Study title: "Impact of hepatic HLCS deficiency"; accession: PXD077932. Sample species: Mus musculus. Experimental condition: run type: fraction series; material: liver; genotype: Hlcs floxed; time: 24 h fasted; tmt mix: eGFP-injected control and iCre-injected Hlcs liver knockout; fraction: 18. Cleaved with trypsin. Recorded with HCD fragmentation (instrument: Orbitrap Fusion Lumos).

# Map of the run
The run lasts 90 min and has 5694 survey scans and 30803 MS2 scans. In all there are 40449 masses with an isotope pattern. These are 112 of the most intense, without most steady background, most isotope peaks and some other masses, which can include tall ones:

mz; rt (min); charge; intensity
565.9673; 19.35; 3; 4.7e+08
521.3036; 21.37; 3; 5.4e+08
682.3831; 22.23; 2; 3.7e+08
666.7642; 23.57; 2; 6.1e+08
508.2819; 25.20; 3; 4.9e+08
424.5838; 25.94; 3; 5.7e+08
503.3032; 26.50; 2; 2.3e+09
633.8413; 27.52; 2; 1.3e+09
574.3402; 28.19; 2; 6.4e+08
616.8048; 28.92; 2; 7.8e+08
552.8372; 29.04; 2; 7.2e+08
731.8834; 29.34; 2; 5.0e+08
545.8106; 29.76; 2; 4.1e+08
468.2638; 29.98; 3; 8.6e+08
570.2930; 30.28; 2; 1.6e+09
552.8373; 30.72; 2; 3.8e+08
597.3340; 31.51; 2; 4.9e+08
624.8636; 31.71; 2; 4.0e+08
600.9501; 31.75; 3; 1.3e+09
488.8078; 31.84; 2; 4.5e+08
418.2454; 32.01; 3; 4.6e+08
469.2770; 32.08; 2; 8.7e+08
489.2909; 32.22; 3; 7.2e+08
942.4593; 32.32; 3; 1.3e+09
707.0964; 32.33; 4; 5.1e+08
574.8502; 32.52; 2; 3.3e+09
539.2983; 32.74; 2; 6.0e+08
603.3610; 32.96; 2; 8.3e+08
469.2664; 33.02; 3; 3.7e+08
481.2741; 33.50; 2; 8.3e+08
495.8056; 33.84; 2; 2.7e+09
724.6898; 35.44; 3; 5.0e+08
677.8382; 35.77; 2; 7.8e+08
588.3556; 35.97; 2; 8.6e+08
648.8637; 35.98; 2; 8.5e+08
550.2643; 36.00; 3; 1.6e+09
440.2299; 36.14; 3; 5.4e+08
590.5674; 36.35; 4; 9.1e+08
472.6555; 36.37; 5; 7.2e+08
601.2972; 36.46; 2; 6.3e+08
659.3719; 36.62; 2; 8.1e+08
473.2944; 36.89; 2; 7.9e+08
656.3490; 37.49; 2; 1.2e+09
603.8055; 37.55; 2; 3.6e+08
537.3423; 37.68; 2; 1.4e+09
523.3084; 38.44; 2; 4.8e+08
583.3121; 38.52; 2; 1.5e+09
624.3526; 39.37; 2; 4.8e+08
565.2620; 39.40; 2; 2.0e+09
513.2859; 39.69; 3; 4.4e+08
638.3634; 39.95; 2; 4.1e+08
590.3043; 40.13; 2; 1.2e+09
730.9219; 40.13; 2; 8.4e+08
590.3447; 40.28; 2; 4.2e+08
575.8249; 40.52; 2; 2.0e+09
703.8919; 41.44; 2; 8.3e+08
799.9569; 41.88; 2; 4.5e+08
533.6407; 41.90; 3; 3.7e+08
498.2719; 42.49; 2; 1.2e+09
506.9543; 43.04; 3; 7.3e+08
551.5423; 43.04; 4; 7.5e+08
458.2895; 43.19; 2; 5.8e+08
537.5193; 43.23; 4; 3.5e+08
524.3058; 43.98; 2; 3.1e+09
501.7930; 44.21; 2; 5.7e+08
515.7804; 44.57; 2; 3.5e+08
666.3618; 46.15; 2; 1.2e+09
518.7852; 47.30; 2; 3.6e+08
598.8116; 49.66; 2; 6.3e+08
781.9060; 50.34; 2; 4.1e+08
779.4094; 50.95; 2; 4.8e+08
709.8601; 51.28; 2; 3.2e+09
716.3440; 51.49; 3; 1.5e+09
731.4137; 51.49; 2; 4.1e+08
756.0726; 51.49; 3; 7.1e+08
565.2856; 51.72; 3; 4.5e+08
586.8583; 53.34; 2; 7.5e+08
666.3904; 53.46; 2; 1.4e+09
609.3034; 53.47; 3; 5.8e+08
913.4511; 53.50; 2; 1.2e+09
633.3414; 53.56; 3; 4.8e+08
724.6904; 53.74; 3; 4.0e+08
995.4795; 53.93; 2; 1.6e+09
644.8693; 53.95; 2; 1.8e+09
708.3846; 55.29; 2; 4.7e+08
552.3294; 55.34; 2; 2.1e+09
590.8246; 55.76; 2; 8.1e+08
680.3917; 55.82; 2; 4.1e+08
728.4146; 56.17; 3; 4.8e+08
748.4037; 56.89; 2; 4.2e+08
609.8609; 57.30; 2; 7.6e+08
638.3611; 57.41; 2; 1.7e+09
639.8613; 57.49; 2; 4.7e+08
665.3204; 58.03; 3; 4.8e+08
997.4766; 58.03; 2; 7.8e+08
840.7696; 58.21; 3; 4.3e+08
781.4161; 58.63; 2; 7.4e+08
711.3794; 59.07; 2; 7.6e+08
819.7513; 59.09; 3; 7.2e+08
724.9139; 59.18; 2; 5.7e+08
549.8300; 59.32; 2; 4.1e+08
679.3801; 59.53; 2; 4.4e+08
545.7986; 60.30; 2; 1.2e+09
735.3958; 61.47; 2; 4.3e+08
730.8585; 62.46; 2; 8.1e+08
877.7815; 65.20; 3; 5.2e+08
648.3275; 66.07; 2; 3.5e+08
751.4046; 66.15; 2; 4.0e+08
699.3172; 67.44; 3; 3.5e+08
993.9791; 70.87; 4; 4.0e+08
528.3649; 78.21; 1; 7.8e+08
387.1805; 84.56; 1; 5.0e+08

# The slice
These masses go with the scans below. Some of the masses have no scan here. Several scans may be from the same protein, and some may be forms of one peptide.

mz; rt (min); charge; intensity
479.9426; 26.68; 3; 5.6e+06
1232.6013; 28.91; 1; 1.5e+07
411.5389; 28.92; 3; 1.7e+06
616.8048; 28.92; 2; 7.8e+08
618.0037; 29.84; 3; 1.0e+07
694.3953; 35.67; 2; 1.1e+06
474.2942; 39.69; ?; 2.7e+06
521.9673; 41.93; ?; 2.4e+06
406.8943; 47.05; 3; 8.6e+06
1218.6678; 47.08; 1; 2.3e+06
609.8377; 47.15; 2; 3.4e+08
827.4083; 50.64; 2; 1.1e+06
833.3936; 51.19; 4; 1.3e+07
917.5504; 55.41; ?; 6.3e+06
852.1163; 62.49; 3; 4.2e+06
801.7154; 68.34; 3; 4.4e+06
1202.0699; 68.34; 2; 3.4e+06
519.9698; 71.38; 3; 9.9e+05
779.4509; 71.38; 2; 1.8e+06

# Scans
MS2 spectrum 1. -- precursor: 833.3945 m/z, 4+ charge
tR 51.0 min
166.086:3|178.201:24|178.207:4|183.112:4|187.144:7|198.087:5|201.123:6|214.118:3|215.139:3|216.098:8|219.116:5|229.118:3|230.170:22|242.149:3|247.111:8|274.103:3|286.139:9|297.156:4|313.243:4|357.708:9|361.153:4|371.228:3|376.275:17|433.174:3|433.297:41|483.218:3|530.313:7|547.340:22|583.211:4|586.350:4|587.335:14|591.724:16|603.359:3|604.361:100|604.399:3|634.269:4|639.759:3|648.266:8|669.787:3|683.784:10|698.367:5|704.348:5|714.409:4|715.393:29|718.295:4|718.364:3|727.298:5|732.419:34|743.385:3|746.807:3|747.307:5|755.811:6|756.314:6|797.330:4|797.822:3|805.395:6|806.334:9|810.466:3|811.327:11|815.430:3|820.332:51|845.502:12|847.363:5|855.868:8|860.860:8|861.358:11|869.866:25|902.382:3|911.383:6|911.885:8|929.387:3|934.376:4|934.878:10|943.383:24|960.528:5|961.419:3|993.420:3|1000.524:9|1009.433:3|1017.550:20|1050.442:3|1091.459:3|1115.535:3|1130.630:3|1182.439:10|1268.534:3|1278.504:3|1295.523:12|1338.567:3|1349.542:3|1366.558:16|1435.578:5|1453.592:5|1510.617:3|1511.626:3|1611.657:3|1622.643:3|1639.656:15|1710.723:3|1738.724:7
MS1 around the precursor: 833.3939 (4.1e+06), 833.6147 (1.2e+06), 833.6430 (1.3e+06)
Putative peptide: not identified

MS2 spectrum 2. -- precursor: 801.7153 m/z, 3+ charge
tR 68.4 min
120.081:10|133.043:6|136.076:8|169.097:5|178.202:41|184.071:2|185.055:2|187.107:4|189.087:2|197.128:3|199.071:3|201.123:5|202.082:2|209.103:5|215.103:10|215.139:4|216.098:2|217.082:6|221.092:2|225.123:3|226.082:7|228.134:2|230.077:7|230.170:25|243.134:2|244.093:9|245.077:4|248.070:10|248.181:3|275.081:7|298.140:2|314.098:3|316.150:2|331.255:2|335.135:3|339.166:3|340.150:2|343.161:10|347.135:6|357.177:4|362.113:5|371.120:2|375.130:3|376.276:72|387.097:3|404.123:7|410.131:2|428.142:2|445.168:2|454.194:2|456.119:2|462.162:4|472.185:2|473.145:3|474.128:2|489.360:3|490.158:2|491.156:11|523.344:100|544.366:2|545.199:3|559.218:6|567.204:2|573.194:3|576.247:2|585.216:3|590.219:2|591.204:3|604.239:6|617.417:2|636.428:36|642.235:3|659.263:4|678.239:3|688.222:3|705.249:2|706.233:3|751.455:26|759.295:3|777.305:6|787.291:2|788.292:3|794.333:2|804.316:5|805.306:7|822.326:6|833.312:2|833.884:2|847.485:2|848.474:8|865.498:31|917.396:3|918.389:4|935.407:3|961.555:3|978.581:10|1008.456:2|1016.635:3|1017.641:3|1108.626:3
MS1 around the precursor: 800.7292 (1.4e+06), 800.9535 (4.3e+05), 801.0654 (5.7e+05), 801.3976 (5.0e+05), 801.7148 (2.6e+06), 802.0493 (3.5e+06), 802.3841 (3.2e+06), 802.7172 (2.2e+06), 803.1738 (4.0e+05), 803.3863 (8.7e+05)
Putative peptide: VDTDGNGYISC[+57.0215]NELNDLFK[+229.1629] (prob. 99%)
Source protein: Plastin-2 (Lcp1, Q61233)
Assigned peaks:
- imm. F, 120.08
- imm. C(cam), 133.04
- imm. Y, 136.08
- a2, 187.11
- internal-DT-CO, 189.09
- internal-DT-H2O, 199.07
- internal-IS, 201.12
- internal-ND-CO, 202.08
- b2, 215.10
- internal-EL-CO, 215.14
- internal-NE-CO, 216.10
- internal-DT, 217.08
- internal-GY, 221.09
- internal-EL-H2O, 225.12
- internal-NE-H2O, 226.08
- internal-LN, 228.13
- internal-ND, 230.08
- intact tag, 230.17
- internal-EL, 243.13
- internal-NE, 244.09
- internal-SC[+57.0215], 248.07
- internal-C[+57.0215]N, 275.08
- b3-H2O, 298.14
- b3, 316.15
- internal-NGY, 335.14
- internal-NEL-H2O, 339.17
- internal-LND, 343.16
- internal-NEL, 357.18
- internal-SC[+57.0215]N, 362.11
- y1, 376.28
- internal-C[+57.0215]NE, 404.12
- internal-SC[+57.0215]NE, 491.16
- y2, 523.34
- b6-NH3, 585.22
- y3, 636.43
- b7-NH3, 642.24
- b7, 659.26
- y4, 751.46
- a8, 794.33
- b8-H2O, 804.32
- b8-NH3, 805.31
- b8, 822.33
- y5-H2O, 847.49
- y5-NH3, 848.47
- y5, 865.50
- b9-H2O, 917.40
- b9-NH3, 918.39
- b9, 935.41
- y6-NH3, 961.56
- y6, 978.58

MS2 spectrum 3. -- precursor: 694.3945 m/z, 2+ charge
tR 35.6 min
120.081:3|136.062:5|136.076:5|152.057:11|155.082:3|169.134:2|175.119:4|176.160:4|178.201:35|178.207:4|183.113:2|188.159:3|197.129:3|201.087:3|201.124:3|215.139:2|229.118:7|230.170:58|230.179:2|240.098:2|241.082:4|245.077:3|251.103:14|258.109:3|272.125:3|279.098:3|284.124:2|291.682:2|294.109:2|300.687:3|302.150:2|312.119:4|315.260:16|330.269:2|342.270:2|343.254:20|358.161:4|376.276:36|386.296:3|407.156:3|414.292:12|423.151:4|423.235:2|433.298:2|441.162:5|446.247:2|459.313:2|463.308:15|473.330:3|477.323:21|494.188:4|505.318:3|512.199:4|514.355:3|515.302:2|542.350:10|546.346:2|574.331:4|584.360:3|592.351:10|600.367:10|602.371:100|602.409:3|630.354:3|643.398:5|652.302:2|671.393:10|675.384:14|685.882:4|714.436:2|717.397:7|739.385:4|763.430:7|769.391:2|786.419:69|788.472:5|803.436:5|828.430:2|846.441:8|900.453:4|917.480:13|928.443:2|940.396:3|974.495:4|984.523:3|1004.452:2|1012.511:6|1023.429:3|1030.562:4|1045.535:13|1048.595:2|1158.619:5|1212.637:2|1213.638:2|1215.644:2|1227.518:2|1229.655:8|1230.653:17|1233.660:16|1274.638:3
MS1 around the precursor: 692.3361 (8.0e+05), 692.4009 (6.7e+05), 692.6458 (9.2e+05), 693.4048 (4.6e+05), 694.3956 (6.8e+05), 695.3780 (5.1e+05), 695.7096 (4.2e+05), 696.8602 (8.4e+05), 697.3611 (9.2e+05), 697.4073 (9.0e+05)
Putative peptide: [+229.1629]-IAQEDPEK[+229.1629] (prob. 99%)
Source protein: Zinc finger ZZ-type and EF-hand domain-containing protein 1 (Zzef1, Q5SSH7)
Assigned peaks:
- intact tag, 230.17
- internal-QE-H2O, 240.10
- internal-ED, 245.08
- internal-QE, 258.11
- a1, 315.26
- b1, 343.25
- y1, 376.28
- a2, 386.30
- b2, 414.29
- y2, 505.32
- a3, 514.36
- b3, 542.35
- y3-H2O, 584.36
- y3, 602.37
- a4, 643.40
- b4, 671.39
- p-NH3++, 685.88
- y4, 717.40
- b5-NH3, 769.39
- b5, 786.42
- y5-H2O, 828.43
- y5, 846.44
- y6, 974.50
- a7, 984.52
- b7, 1012.51
- y7, 1045.54

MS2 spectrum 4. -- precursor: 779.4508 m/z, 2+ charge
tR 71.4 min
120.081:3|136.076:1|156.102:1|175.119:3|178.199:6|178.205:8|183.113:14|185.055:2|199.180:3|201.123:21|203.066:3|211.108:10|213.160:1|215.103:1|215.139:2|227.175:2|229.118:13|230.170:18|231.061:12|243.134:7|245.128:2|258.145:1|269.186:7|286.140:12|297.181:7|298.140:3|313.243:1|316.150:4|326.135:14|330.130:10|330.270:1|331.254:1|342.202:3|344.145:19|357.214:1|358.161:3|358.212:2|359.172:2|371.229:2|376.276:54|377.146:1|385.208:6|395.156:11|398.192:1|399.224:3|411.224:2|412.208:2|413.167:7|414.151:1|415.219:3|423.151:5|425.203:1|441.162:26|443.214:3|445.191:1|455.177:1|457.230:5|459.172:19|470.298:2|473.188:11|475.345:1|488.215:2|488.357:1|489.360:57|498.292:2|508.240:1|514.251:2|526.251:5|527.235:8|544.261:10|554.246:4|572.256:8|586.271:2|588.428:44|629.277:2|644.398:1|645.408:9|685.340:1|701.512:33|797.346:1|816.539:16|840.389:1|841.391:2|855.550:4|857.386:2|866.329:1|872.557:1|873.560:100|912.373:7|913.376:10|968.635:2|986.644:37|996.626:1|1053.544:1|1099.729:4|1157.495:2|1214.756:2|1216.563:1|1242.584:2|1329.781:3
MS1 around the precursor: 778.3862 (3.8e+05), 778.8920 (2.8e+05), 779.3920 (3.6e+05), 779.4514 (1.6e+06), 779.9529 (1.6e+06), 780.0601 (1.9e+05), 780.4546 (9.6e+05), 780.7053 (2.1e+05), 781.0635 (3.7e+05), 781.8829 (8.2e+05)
Putative peptide: EVDDLIGDIVLK[+229.1629] (prob. 99%)
Source protein: Bis(5'-adenosyl)-triphosphatase enpp4 (Enpp4, Q8BTJ4)
Assigned peaks:
- internal-LI-CO, 199.18
- a2, 201.12
- internal-DD-CO, 203.07
- b2-H2O, 211.11
- internal-IV, 213.16
- internal-VD, 215.10
- internal-LI, 227.18
- b2, 229.12
- intact tag, 230.17
- internal-DD, 231.06
- internal-IGD, 286.14
- a3, 316.15
- b3-H2O, 326.14
- internal-VDD, 330.13
- internal-DLI, 342.20
- b3, 344.15
- y1, 376.28
- internal-GDIV, 385.21
- internal-DLIG, 399.22
- b4-H2O, 441.16
- internal-VDDL, 443.21
- internal-DDLI, 457.23
- b4, 459.17
- y2, 489.36
- a5, 544.26
- b5-H2O, 554.25
- b5, 572.26
- y3, 588.43
- b6, 685.34
- y4, 701.51
- y5, 816.54
- y6-H2O, 855.55
- b8, 857.39
- y6, 873.56
- y7-H2O, 968.64
- y7, 986.64
- y8, 1099.73
- y9, 1214.76
- y10, 1329.78

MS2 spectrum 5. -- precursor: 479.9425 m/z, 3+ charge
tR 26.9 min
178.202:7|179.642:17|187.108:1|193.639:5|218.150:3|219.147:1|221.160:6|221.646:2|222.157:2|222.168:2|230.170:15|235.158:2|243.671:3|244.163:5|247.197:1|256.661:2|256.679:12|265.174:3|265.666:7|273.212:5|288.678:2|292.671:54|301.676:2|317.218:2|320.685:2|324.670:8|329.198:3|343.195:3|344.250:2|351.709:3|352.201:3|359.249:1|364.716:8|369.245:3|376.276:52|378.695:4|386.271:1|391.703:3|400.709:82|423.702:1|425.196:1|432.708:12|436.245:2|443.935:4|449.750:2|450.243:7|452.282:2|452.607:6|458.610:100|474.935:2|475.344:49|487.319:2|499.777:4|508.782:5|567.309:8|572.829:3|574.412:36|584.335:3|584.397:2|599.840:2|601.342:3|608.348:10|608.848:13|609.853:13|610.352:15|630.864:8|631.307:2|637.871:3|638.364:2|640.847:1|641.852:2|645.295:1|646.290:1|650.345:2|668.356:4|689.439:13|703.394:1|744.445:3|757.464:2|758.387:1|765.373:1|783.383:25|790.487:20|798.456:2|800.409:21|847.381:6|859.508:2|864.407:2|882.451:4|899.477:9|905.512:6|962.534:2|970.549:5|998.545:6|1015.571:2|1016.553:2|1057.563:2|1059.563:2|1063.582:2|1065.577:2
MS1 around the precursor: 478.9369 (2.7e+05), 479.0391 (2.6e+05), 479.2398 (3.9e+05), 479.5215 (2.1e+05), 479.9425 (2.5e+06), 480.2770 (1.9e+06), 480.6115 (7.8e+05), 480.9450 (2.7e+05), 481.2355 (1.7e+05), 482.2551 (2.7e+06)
Putative peptide: [+229.1629]-RM[+15.9949]DTDVVK[+229.1629] (prob. 99%)
Source protein: Ubiquitin-conjugating enzyme E2 H (Ube2h, P62257)
Assigned peaks:
- b1++, 193.64
- intact tag, 230.17
- b3++, 324.67
- y1-NH3, 359.25
- y1, 376.28
- b1, 386.27
- b5-H2O++, 423.70
- b5++, 432.71
- p-CH4SO+++, 458.61
- y2, 475.34
- y3, 574.41
- b3-CH4SO, 584.34
- b3-NH3, 631.31
- y4, 689.44
- y5, 790.49
- b5-CH4SO, 800.41
- b5-NH3, 847.38
- b5, 864.41
- b6-CH4SO, 899.48
- y6, 905.51
- b7-CH4SO, 998.55

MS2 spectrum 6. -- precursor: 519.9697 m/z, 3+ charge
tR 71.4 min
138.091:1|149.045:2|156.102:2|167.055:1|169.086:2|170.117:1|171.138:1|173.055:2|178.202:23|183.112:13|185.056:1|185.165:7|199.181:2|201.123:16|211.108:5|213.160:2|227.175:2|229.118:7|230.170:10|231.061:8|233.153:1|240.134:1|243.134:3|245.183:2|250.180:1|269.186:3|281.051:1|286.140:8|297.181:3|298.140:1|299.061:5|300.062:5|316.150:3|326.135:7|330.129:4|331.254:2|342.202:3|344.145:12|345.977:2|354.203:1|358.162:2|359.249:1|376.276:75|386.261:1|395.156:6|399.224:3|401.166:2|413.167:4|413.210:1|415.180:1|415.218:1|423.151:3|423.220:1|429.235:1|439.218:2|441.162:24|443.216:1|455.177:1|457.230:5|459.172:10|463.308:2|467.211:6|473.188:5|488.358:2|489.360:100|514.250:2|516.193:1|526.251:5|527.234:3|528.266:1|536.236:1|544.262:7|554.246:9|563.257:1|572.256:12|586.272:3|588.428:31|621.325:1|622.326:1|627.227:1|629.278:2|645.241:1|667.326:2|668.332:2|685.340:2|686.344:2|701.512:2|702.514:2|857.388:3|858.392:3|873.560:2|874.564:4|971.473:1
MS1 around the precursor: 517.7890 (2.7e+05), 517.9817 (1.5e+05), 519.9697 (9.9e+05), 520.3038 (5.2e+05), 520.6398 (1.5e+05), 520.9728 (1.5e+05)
Same neutral mass as scan 4, at another charge and at about the same time. Recurring here: scan 4's b5, b6, b8, y1, y2, y3, y4 and y6.
Putative peptide: EVDDLIGDIVLK[+229.1629] (prob. 99%)
Source protein: Bis(5'-adenosyl)-triphosphatase enpp4 (Enpp4, Q8BTJ4)
Assigned peaks:
- internal-GD, 173.06
- internal-IV-CO, 185.17
- internal-LI-CO, 199.18
- a2, 201.12
- b2-H2O, 211.11
- internal-IV, 213.16
- internal-LI, 227.18
- b2, 229.12
- intact tag, 230.17
- internal-DD, 231.06
- y2++, 245.18
- internal-IGD, 286.14
- a3, 316.15
- b3-H2O, 326.14
- internal-VDD, 330.13
- internal-DLI, 342.20
- b3, 344.15
- y1-NH3, 359.25
- y1, 376.28
- internal-DLIG, 399.22
- b4-H2O, 441.16
- internal-VDDL, 443.22
- internal-DDLI, 457.23
- b4, 459.17
- y2, 489.36
- a5, 544.26
- b5-H2O, 554.25
- b5, 572.26
- y3, 588.43
- b6-H2O, 667.33
- b6, 685.34
- y4, 701.51
- b8, 857.39
- y6, 873.56

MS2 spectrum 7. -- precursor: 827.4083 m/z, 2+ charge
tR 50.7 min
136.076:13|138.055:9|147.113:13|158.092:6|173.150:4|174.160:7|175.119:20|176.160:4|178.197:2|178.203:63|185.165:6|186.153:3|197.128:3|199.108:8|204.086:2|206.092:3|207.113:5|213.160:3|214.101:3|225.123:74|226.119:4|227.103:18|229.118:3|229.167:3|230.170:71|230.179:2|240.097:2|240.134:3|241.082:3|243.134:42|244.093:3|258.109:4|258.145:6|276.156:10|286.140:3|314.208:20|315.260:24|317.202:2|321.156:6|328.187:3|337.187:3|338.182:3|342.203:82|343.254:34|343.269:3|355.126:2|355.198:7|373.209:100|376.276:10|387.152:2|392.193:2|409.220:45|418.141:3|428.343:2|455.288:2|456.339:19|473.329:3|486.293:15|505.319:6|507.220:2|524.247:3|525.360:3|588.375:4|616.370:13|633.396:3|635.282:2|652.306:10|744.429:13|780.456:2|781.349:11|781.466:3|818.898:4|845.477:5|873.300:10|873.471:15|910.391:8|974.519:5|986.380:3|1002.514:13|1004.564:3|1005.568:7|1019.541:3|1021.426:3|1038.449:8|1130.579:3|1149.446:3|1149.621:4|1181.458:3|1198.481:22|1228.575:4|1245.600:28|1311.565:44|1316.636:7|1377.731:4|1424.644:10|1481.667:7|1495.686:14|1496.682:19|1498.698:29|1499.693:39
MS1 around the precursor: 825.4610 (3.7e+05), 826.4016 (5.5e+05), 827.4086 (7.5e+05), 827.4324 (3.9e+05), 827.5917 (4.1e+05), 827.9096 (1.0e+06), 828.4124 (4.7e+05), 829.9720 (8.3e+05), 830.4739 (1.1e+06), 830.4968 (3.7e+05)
Putative peptide: [+229.1629]-ILC[+57.0215]QEEQDAYR (prob. 99%)
Source protein: Lys-63-specific deubiquitinase BRCC36 (Brcc3, P46737)
Assigned peaks:
- imm. Y, 136.08
- y1-NH3, 158.09
- y1, 175.12
- intact tag, 230.17
- a1, 315.26
- y2-NH3, 321.16
- y2, 338.18
- b1, 343.25
- internal-QEE, 387.15
- y3-NH3, 392.19
- y3, 409.22
- internal-C[+57.0215]QE, 418.14
- a2, 428.34
- b2, 456.34
- y4-NH3, 507.22
- y4, 524.25
- a3, 588.38
- b3, 616.37
- y5-NH3, 635.28
- y5, 652.31
- b4, 744.43
- y6, 781.35
- p-NH3++, 818.90
- a5, 845.48
- b5, 873.47
- y7, 910.39
- a6, 974.52
- b6, 1002.51
- y8-NH3, 1021.43
- y8, 1038.45
- b7, 1130.58
- y9-NH3, 1181.46
- y9, 1198.48
- b8-NH3, 1228.58
- b8, 1245.60
- y10, 1311.57
- b9, 1316.64

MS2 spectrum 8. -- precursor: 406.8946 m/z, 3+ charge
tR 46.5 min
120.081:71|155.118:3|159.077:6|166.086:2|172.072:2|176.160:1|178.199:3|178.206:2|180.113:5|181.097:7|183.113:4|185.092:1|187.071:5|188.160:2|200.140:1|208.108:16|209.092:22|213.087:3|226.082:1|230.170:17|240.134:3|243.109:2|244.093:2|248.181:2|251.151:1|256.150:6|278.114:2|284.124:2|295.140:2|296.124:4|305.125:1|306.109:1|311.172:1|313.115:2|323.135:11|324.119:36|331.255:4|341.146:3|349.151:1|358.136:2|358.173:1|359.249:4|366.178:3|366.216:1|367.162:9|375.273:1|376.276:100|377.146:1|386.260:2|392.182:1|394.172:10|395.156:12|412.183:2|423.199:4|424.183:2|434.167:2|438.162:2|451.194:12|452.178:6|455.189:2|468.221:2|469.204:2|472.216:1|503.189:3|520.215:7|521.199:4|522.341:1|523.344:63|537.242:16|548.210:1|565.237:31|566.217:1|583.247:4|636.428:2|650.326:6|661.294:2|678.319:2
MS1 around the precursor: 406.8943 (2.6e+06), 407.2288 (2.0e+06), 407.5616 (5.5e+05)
Putative peptide: QPDAGNIFK[+229.1629] (prob. 99%)
Source protein: Regucalcin (Rgn, Q64374)
Assigned peaks:
- imm. F, 120.08
- internal-DA-CO, 159.08
- internal-GN, 172.07
- internal-PD-CO, 185.09
- internal-DA, 187.07
- b2-H2O, 208.11
- b2-NH3, 209.09
- internal-PD, 213.09
- intact tag, 230.17
- internal-AGN, 243.11
- internal-DAG, 244.09
- internal-PDA, 284.12
- b3-H2O, 323.14
- b3-NH3, 324.12
- b3, 341.15
- internal-DAGN, 358.14
- y1-NH3, 359.25
- y1, 376.28
- b4-H2O, 394.17
- b4-NH3, 395.16
- b4, 412.18
- b5-H2O, 451.19
- b5-NH3, 452.18
- internal-PDAGN, 455.19
- b5, 469.20
- y2, 523.34
- b6-H2O, 565.24
- b6-NH3, 566.22
- b6, 583.25
- y3, 636.43
- b7-H2O, 678.32

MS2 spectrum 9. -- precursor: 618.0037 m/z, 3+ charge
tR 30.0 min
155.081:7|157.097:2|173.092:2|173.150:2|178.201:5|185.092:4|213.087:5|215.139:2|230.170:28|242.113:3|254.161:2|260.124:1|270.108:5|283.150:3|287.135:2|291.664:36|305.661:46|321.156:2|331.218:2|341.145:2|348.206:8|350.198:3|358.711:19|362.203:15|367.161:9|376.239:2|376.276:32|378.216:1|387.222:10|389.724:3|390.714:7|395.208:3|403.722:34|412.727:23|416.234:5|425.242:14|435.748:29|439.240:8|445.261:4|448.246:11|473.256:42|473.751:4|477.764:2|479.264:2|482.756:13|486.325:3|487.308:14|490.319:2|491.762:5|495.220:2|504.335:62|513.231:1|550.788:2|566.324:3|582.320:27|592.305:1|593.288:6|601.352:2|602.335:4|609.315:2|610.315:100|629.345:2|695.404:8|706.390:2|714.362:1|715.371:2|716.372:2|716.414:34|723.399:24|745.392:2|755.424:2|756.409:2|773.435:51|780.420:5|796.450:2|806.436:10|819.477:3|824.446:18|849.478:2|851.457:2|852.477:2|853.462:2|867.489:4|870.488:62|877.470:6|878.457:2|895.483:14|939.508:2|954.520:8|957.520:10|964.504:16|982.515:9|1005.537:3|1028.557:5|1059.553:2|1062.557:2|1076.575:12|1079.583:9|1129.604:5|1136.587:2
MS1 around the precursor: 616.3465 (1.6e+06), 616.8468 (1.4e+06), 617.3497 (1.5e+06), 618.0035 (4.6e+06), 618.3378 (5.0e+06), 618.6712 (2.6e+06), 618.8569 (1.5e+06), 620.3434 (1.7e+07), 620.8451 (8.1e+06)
Putative peptide: [+229.1629]-ENHLTASPGPDQK[+229.1629] (prob. 99%)
Source protein: Cordon-bleu protein-like 1 (Cobll1, Q3UMF0)
Assigned peaks:
- internal-PG, 155.08
- internal-SP-CO, 157.10
- internal-TA, 173.09
- internal-SP, 185.09
- internal-PD, 213.09
- internal-LT, 215.14
- intact tag, 230.17
- internal-SPG, 242.11
- internal-TAS, 260.12
- internal-GPD, 270.11
- b3++, 305.66
- a1, 331.22
- internal-PDQ, 341.15
- y4-NH3++, 350.20
- y4++, 358.71
- b4++, 362.20
- internal-PGPD, 367.16
- y1, 376.28
- y5-H2O++, 378.22
- y5++, 387.22
- b5-H2O++, 403.72
- b5++, 412.73
- y6++, 435.75
- b6-H2O++, 439.24
- a2, 445.26
- b6++, 448.25
- b2, 473.26
- y7++, 479.26
- b7-H2O++, 482.76
- y2-H2O, 486.33
- y2-NH3, 487.31
- b7++, 491.76
- internal-PGPDQ, 495.22
- y2, 504.34
- a3, 582.32
- b3-H2O, 592.31
- b3-NH3, 593.29
- y3-H2O, 601.35
- y3-NH3, 602.34
- b3, 610.32
- a4, 695.40
- y4, 716.41
- b4, 723.40
- y5-H2O, 755.42
- y5-NH3, 756.41
- y5, 773.44
- a5, 796.45
- b5-H2O, 806.44
- b5, 824.45
- y6-H2O, 852.48
- y6-NH3, 853.46
- a6, 867.49
- y6, 870.49
- b6-H2O, 877.47
- b6-NH3, 878.46
- b6, 895.48
- y7-H2O, 939.51
- a7, 954.52
- y7, 957.52
- b7-H2O, 964.50
- b7, 982.52
- y8, 1028.56
- y9, 1129.60
- b9, 1136.59

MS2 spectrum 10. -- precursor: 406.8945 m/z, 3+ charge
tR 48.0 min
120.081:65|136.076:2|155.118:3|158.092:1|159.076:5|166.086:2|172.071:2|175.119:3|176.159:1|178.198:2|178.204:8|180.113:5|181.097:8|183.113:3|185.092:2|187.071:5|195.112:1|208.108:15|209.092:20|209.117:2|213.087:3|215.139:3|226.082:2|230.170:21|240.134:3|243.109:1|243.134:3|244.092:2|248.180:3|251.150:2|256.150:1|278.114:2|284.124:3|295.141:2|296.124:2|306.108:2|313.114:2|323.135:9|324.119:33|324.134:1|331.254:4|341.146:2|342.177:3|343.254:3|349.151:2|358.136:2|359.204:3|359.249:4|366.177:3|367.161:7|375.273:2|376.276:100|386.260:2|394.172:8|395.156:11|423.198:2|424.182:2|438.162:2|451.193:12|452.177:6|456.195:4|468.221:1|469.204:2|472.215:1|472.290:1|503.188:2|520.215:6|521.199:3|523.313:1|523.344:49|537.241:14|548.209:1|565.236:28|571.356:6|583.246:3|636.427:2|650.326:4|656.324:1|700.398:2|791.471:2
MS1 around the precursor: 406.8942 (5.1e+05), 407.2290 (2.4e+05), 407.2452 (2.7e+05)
Same precursor as scan 8. The peaks in common include that scan's b3, b5, b6, y1, y2 and y3.
Putative peptide: QPDAGNIFK[+229.1629] (prob. 99%)
Source protein: Regucalcin (Rgn, Q64374)
Assigned peaks:
- imm. F, 120.08
- internal-DA-CO, 159.08
- internal-GN, 172.07
- internal-PD-CO, 185.09
- internal-DA, 187.07
- b2-H2O, 208.11
- b2-NH3, 209.09
- internal-PD, 213.09
- intact tag, 230.17
- internal-AGN, 243.11
- internal-DAG, 244.09
- internal-PDA, 284.12
- b3-H2O, 323.14
- b3-NH3, 324.12
- b3, 341.15
- internal-DAGN, 358.14
- y1-NH3, 359.25
- y1, 376.28
- b4-H2O, 394.17
- b4-NH3, 395.16
- b5-H2O, 451.19
- b5-NH3, 452.18
- b5, 469.20
- y2, 523.34
- b6-H2O, 565.24
- b6, 583.25
- y3, 636.43

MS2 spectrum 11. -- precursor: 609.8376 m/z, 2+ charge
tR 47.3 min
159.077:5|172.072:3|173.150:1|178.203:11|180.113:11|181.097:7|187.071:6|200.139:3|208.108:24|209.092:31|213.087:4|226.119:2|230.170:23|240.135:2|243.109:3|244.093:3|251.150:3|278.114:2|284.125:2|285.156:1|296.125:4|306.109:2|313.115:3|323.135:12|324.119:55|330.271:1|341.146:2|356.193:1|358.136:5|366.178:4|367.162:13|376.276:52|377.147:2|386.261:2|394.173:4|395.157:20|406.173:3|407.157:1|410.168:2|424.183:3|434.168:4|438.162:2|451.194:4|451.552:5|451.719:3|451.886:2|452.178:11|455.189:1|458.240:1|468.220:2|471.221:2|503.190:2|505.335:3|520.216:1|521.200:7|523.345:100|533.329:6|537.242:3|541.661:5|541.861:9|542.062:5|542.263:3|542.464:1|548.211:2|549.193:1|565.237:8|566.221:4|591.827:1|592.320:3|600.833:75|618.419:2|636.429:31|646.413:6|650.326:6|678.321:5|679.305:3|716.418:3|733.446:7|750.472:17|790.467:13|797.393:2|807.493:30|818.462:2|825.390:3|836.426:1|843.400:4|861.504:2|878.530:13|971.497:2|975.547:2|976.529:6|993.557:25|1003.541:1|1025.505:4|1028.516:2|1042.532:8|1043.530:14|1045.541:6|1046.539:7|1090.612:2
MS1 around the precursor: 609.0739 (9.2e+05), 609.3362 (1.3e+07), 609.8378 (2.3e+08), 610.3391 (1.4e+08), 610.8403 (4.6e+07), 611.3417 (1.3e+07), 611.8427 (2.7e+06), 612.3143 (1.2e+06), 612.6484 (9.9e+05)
The same neutral mass as scan 10, at another charge. Recurring here: scan 10's b3, y1, y2 and y3.
Putative peptide: QPDAGNIFK[+229.1629] (prob. 99%)
Source protein: Regucalcin (Rgn, Q64374)
Assigned peaks:
- internal-DA-CO, 159.08
- internal-GN, 172.07
- internal-DA, 187.07
- b2-H2O, 208.11
- b2-NH3, 209.09
- internal-PD, 213.09
- b2, 226.12
- intact tag, 230.17
- internal-AGN, 243.11
- internal-DAG, 244.09
- internal-PDA, 284.13
- internal-GNI, 285.16
- b3-H2O, 323.14
- b3-NH3, 324.12
- b3, 341.15
- internal-AGNI, 356.19
- internal-DAGN, 358.14
- y1, 376.28
- b4-H2O, 394.17
- b4-NH3, 395.16
- b5-H2O, 451.19
- b5-NH3, 452.18
- internal-PDAGN, 455.19
- y2-H2O, 505.34
- y2, 523.35
- b6-H2O, 565.24
- b6-NH3, 566.22
- p-H2O++, 600.83
- y3-H2O, 618.42
- y3, 636.43
- b7-H2O, 678.32
- b7-NH3, 679.31
- y4-NH3, 733.45
- y4, 750.47
- y5-NH3, 790.47
- y5, 807.49
- b8-H2O, 825.39
- b8, 843.40
- y6-NH3, 861.50
- y6, 878.53
- y7-H2O, 975.55
- y7-NH3, 976.53
- y7, 993.56
- y8, 1090.61

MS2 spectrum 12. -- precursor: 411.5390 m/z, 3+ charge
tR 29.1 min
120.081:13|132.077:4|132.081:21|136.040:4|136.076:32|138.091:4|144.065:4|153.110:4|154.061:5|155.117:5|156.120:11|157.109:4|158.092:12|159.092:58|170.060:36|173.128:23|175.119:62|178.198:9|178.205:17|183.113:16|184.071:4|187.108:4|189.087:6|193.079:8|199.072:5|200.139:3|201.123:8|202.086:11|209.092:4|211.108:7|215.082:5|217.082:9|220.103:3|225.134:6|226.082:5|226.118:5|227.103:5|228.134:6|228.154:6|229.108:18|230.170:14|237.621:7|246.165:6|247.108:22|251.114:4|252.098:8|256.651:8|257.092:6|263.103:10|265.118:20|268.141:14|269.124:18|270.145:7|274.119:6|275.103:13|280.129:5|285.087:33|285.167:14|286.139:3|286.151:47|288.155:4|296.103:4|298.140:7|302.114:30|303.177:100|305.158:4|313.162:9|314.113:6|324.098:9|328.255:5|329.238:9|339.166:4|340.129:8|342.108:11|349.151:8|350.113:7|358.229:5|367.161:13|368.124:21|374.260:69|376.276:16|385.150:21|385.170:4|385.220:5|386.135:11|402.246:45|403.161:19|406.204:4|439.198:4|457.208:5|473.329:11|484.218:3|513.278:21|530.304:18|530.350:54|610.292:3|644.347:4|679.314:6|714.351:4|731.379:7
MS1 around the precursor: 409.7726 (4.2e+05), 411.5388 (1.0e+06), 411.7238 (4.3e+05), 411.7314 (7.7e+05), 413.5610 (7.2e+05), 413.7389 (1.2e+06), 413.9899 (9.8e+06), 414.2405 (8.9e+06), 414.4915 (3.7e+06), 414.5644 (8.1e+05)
Putative peptide: WDTVSNQVQR (prob. 99%)
Source protein: Regucalcin (Rgn, Q64374)
Assigned peaks:
- y1-H2O, 157.11
- y1-NH3, 158.09
- imm. W, 159.09
- y1, 175.12
- internal-TVS-H2O, 270.15
- a2, 274.12
- y2-H2O, 285.17
- y2-NH3, 286.15
- internal-TVS, 288.16
- b2, 302.11
- y2, 303.18
- b3-H2O, 385.15
- y3-NH3, 385.22
- y3, 402.25
- b3, 403.16
- b4-H2O, 484.22
- y4-NH3, 513.28
- y4, 530.30
- y5, 644.35
- y6-NH3, 714.35
- y6, 731.38

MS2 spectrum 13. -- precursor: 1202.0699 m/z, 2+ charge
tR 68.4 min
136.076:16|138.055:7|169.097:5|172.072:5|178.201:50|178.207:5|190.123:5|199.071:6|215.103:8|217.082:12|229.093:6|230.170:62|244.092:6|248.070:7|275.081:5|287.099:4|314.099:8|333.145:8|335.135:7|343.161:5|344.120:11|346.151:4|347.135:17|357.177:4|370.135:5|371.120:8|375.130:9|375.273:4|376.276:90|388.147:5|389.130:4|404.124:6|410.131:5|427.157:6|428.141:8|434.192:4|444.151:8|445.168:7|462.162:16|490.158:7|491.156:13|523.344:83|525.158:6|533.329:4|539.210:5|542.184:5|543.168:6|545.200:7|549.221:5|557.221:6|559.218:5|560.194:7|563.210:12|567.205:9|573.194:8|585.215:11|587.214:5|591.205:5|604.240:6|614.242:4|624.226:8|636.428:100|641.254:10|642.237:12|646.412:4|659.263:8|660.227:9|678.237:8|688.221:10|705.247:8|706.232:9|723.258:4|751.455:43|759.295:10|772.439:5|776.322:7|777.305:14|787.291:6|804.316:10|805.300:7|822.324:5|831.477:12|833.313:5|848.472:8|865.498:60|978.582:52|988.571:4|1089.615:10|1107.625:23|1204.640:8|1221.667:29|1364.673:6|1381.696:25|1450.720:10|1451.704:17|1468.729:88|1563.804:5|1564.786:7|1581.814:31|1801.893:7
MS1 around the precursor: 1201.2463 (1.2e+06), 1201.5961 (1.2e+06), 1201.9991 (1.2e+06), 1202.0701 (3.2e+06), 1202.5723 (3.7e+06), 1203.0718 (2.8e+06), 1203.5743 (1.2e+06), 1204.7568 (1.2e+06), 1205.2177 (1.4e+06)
The same neutral mass as scan 2, in a different charge state and at about the same time. Recurring here: scan 2's b7, b8, y1, y2, y3, y4, y5 and y6.
Putative peptide: VDTDGNGYISC[+57.0215]NELNDLFK[+229.1629] (prob. 99%)
Source protein: Plastin-2 (Lcp1, Q61233)
Assigned peaks:
- imm. Y, 136.08
- internal-GN, 172.07
- internal-DT-H2O, 199.07
- b2, 215.10
- internal-DT, 217.08
- internal-GNG, 229.09
- intact tag, 230.17
- internal-NE, 244.09
- internal-SC[+57.0215], 248.07
- internal-C[+57.0215]N, 275.08
- internal-DGN, 287.10
- internal-NGY, 335.14
- internal-LND, 343.16
- internal-DGNG, 344.12
- internal-NEL, 357.18
- y1, 376.28
- internal-TDGN, 388.15
- internal-DTDG, 389.13
- internal-C[+57.0215]NE, 404.12
- internal-SC[+57.0215]NE, 491.16
- y2, 523.34
- b6-NH3, 585.22
- y3, 636.43
- b7-H2O, 641.25
- b7-NH3, 642.24
- b7, 659.26
- y4, 751.46
- b8-H2O, 804.32
- b8-NH3, 805.30
- b8, 822.32
- y5-NH3, 848.47
- y5, 865.50
- y6, 978.58
- y7-H2O, 1089.62
- y7, 1107.63
- y8-NH3, 1204.64
- y8, 1221.67
- y9-NH3, 1364.67
- y9, 1381.70
- y10-H2O, 1450.72
- y10-NH3, 1451.70
- y10, 1468.73
- y11-H2O, 1563.80
- y11-NH3, 1564.79
- y11, 1581.81
- y13, 1801.89

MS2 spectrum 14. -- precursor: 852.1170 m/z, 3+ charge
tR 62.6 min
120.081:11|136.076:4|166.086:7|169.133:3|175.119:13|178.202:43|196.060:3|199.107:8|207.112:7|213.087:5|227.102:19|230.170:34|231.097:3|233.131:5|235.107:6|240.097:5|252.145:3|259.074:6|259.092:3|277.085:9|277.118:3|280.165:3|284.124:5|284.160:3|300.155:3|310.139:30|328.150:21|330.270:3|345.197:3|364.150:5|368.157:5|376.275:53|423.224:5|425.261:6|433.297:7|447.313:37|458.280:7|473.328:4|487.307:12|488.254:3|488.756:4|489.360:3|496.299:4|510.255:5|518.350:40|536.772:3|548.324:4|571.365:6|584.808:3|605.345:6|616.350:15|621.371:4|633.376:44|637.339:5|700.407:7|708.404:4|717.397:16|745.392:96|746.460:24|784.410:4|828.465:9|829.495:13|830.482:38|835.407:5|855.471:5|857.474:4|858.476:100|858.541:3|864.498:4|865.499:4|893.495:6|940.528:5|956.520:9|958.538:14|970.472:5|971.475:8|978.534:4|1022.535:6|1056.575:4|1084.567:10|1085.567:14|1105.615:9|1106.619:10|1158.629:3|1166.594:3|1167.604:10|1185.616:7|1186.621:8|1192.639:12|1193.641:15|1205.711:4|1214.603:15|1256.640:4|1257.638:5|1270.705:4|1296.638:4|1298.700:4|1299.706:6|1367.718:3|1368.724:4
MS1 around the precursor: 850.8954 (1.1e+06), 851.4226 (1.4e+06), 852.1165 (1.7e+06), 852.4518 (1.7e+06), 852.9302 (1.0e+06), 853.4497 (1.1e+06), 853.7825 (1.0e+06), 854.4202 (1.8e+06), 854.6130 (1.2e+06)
Putative peptide: K[+229.1629]EEEIPETISFEM[+15.9949]LDAAK[+229.1629] (prob. 98%)
Source protein: Protein FAM162A (Fam162a, Q9D6U8)
Assigned peaks:
- imm. F, 120.08
- internal-PE-CO, 199.11
- internal-SF-CO, 207.11
- internal-ET-H2O, 213.09
- internal-PE, 227.10
- intact tag, 230.17
- internal-ET, 231.10
- internal-SF, 235.11
- internal-EM[+15.9949]-H2O, 259.07
- internal-EE, 259.09
- internal-EM[+15.9949], 277.09
- internal-FE, 277.12
- internal-LDA, 300.16
- internal-PET-H2O, 310.14
- internal-PET, 328.15
- a1, 330.27
- internal-SFE, 364.15
- y1, 376.28
- y2, 447.31
- b2, 487.31
- y3, 518.35
- b3, 616.35
- y4, 633.38
- a4, 717.40
- b4, 745.39
- y5, 746.46
- y6-CH4SO, 829.50
- a5, 830.48
- b5, 858.48
- y6, 893.50
- y7-CH4SO, 958.54
- y7, 1022.54
- a7, 1056.58
- b7, 1084.57
- y8-CH4SO, 1105.62
- y8-CH4SO isotope, 1106.62
- b8-H2O, 1167.60
- b8, 1185.62
- b8 isotope, 1186.62
- y9-CH4SO, 1192.64
- y9-CH4SO isotope, 1193.64
- y9, 1256.64
- y9 isotope, 1257.64
- a9, 1270.71
- b9, 1298.70
- b9 isotope, 1299.71
- b10-H2O, 1367.72
- b10-H2O isotope, 1368.72

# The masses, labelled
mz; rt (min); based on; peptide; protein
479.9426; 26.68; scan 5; [+229.1629]-RM[+15.9949]DTDVVK[+229.1629]; Ube2h
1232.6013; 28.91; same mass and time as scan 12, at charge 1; WDTVSNQVQR; Rgn
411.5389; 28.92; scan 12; WDTVSNQVQR; Rgn
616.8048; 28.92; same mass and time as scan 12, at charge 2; WDTVSNQVQR; Rgn
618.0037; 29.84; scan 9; [+229.1629]-ENHLTASPGPDQK[+229.1629]; Cobll1
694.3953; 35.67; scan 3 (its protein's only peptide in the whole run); [+229.1629]-IAQEDPEK[+229.1629]; Zzef1 (rests on one peptide)
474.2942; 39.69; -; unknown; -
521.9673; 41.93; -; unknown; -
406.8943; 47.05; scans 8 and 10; QPDAGNIFK[+229.1629]; Rgn
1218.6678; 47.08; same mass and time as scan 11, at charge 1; QPDAGNIFK[+229.1629]; Rgn
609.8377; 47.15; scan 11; QPDAGNIFK[+229.1629]; Rgn
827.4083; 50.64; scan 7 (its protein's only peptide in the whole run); [+229.1629]-ILC[+57.0215]QEEQDAYR; Brcc3 (rests on one peptide)
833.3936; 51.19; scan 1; unknown; -
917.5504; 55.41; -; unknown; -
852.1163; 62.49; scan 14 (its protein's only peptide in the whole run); K[+229.1629]EEEIPETISFEM[+15.9949]LDAAK[+229.1629]; Fam162a (rests on one peptide)
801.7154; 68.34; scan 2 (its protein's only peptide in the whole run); VDTDGNGYISC[+57.0215]NELNDLFK[+229.1629]; Lcp1 (rests on one peptide)
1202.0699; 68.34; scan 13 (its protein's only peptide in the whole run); VDTDGNGYISC[+57.0215]NELNDLFK[+229.1629]; Lcp1 (rests on one peptide)
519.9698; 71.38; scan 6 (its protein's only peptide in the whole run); EVDDLIGDIVLK[+229.1629]; Enpp4 (rests on one peptide)
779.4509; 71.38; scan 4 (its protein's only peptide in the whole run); EVDDLIGDIVLK[+229.1629]; Enpp4 (rests on one peptide)

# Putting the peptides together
- Scans 8, 10, 11 and 12: 2 peptides of Regucalcin (Rgn, Q64374). These scans cover residues 42-51 and 275-283 of its 299 residues.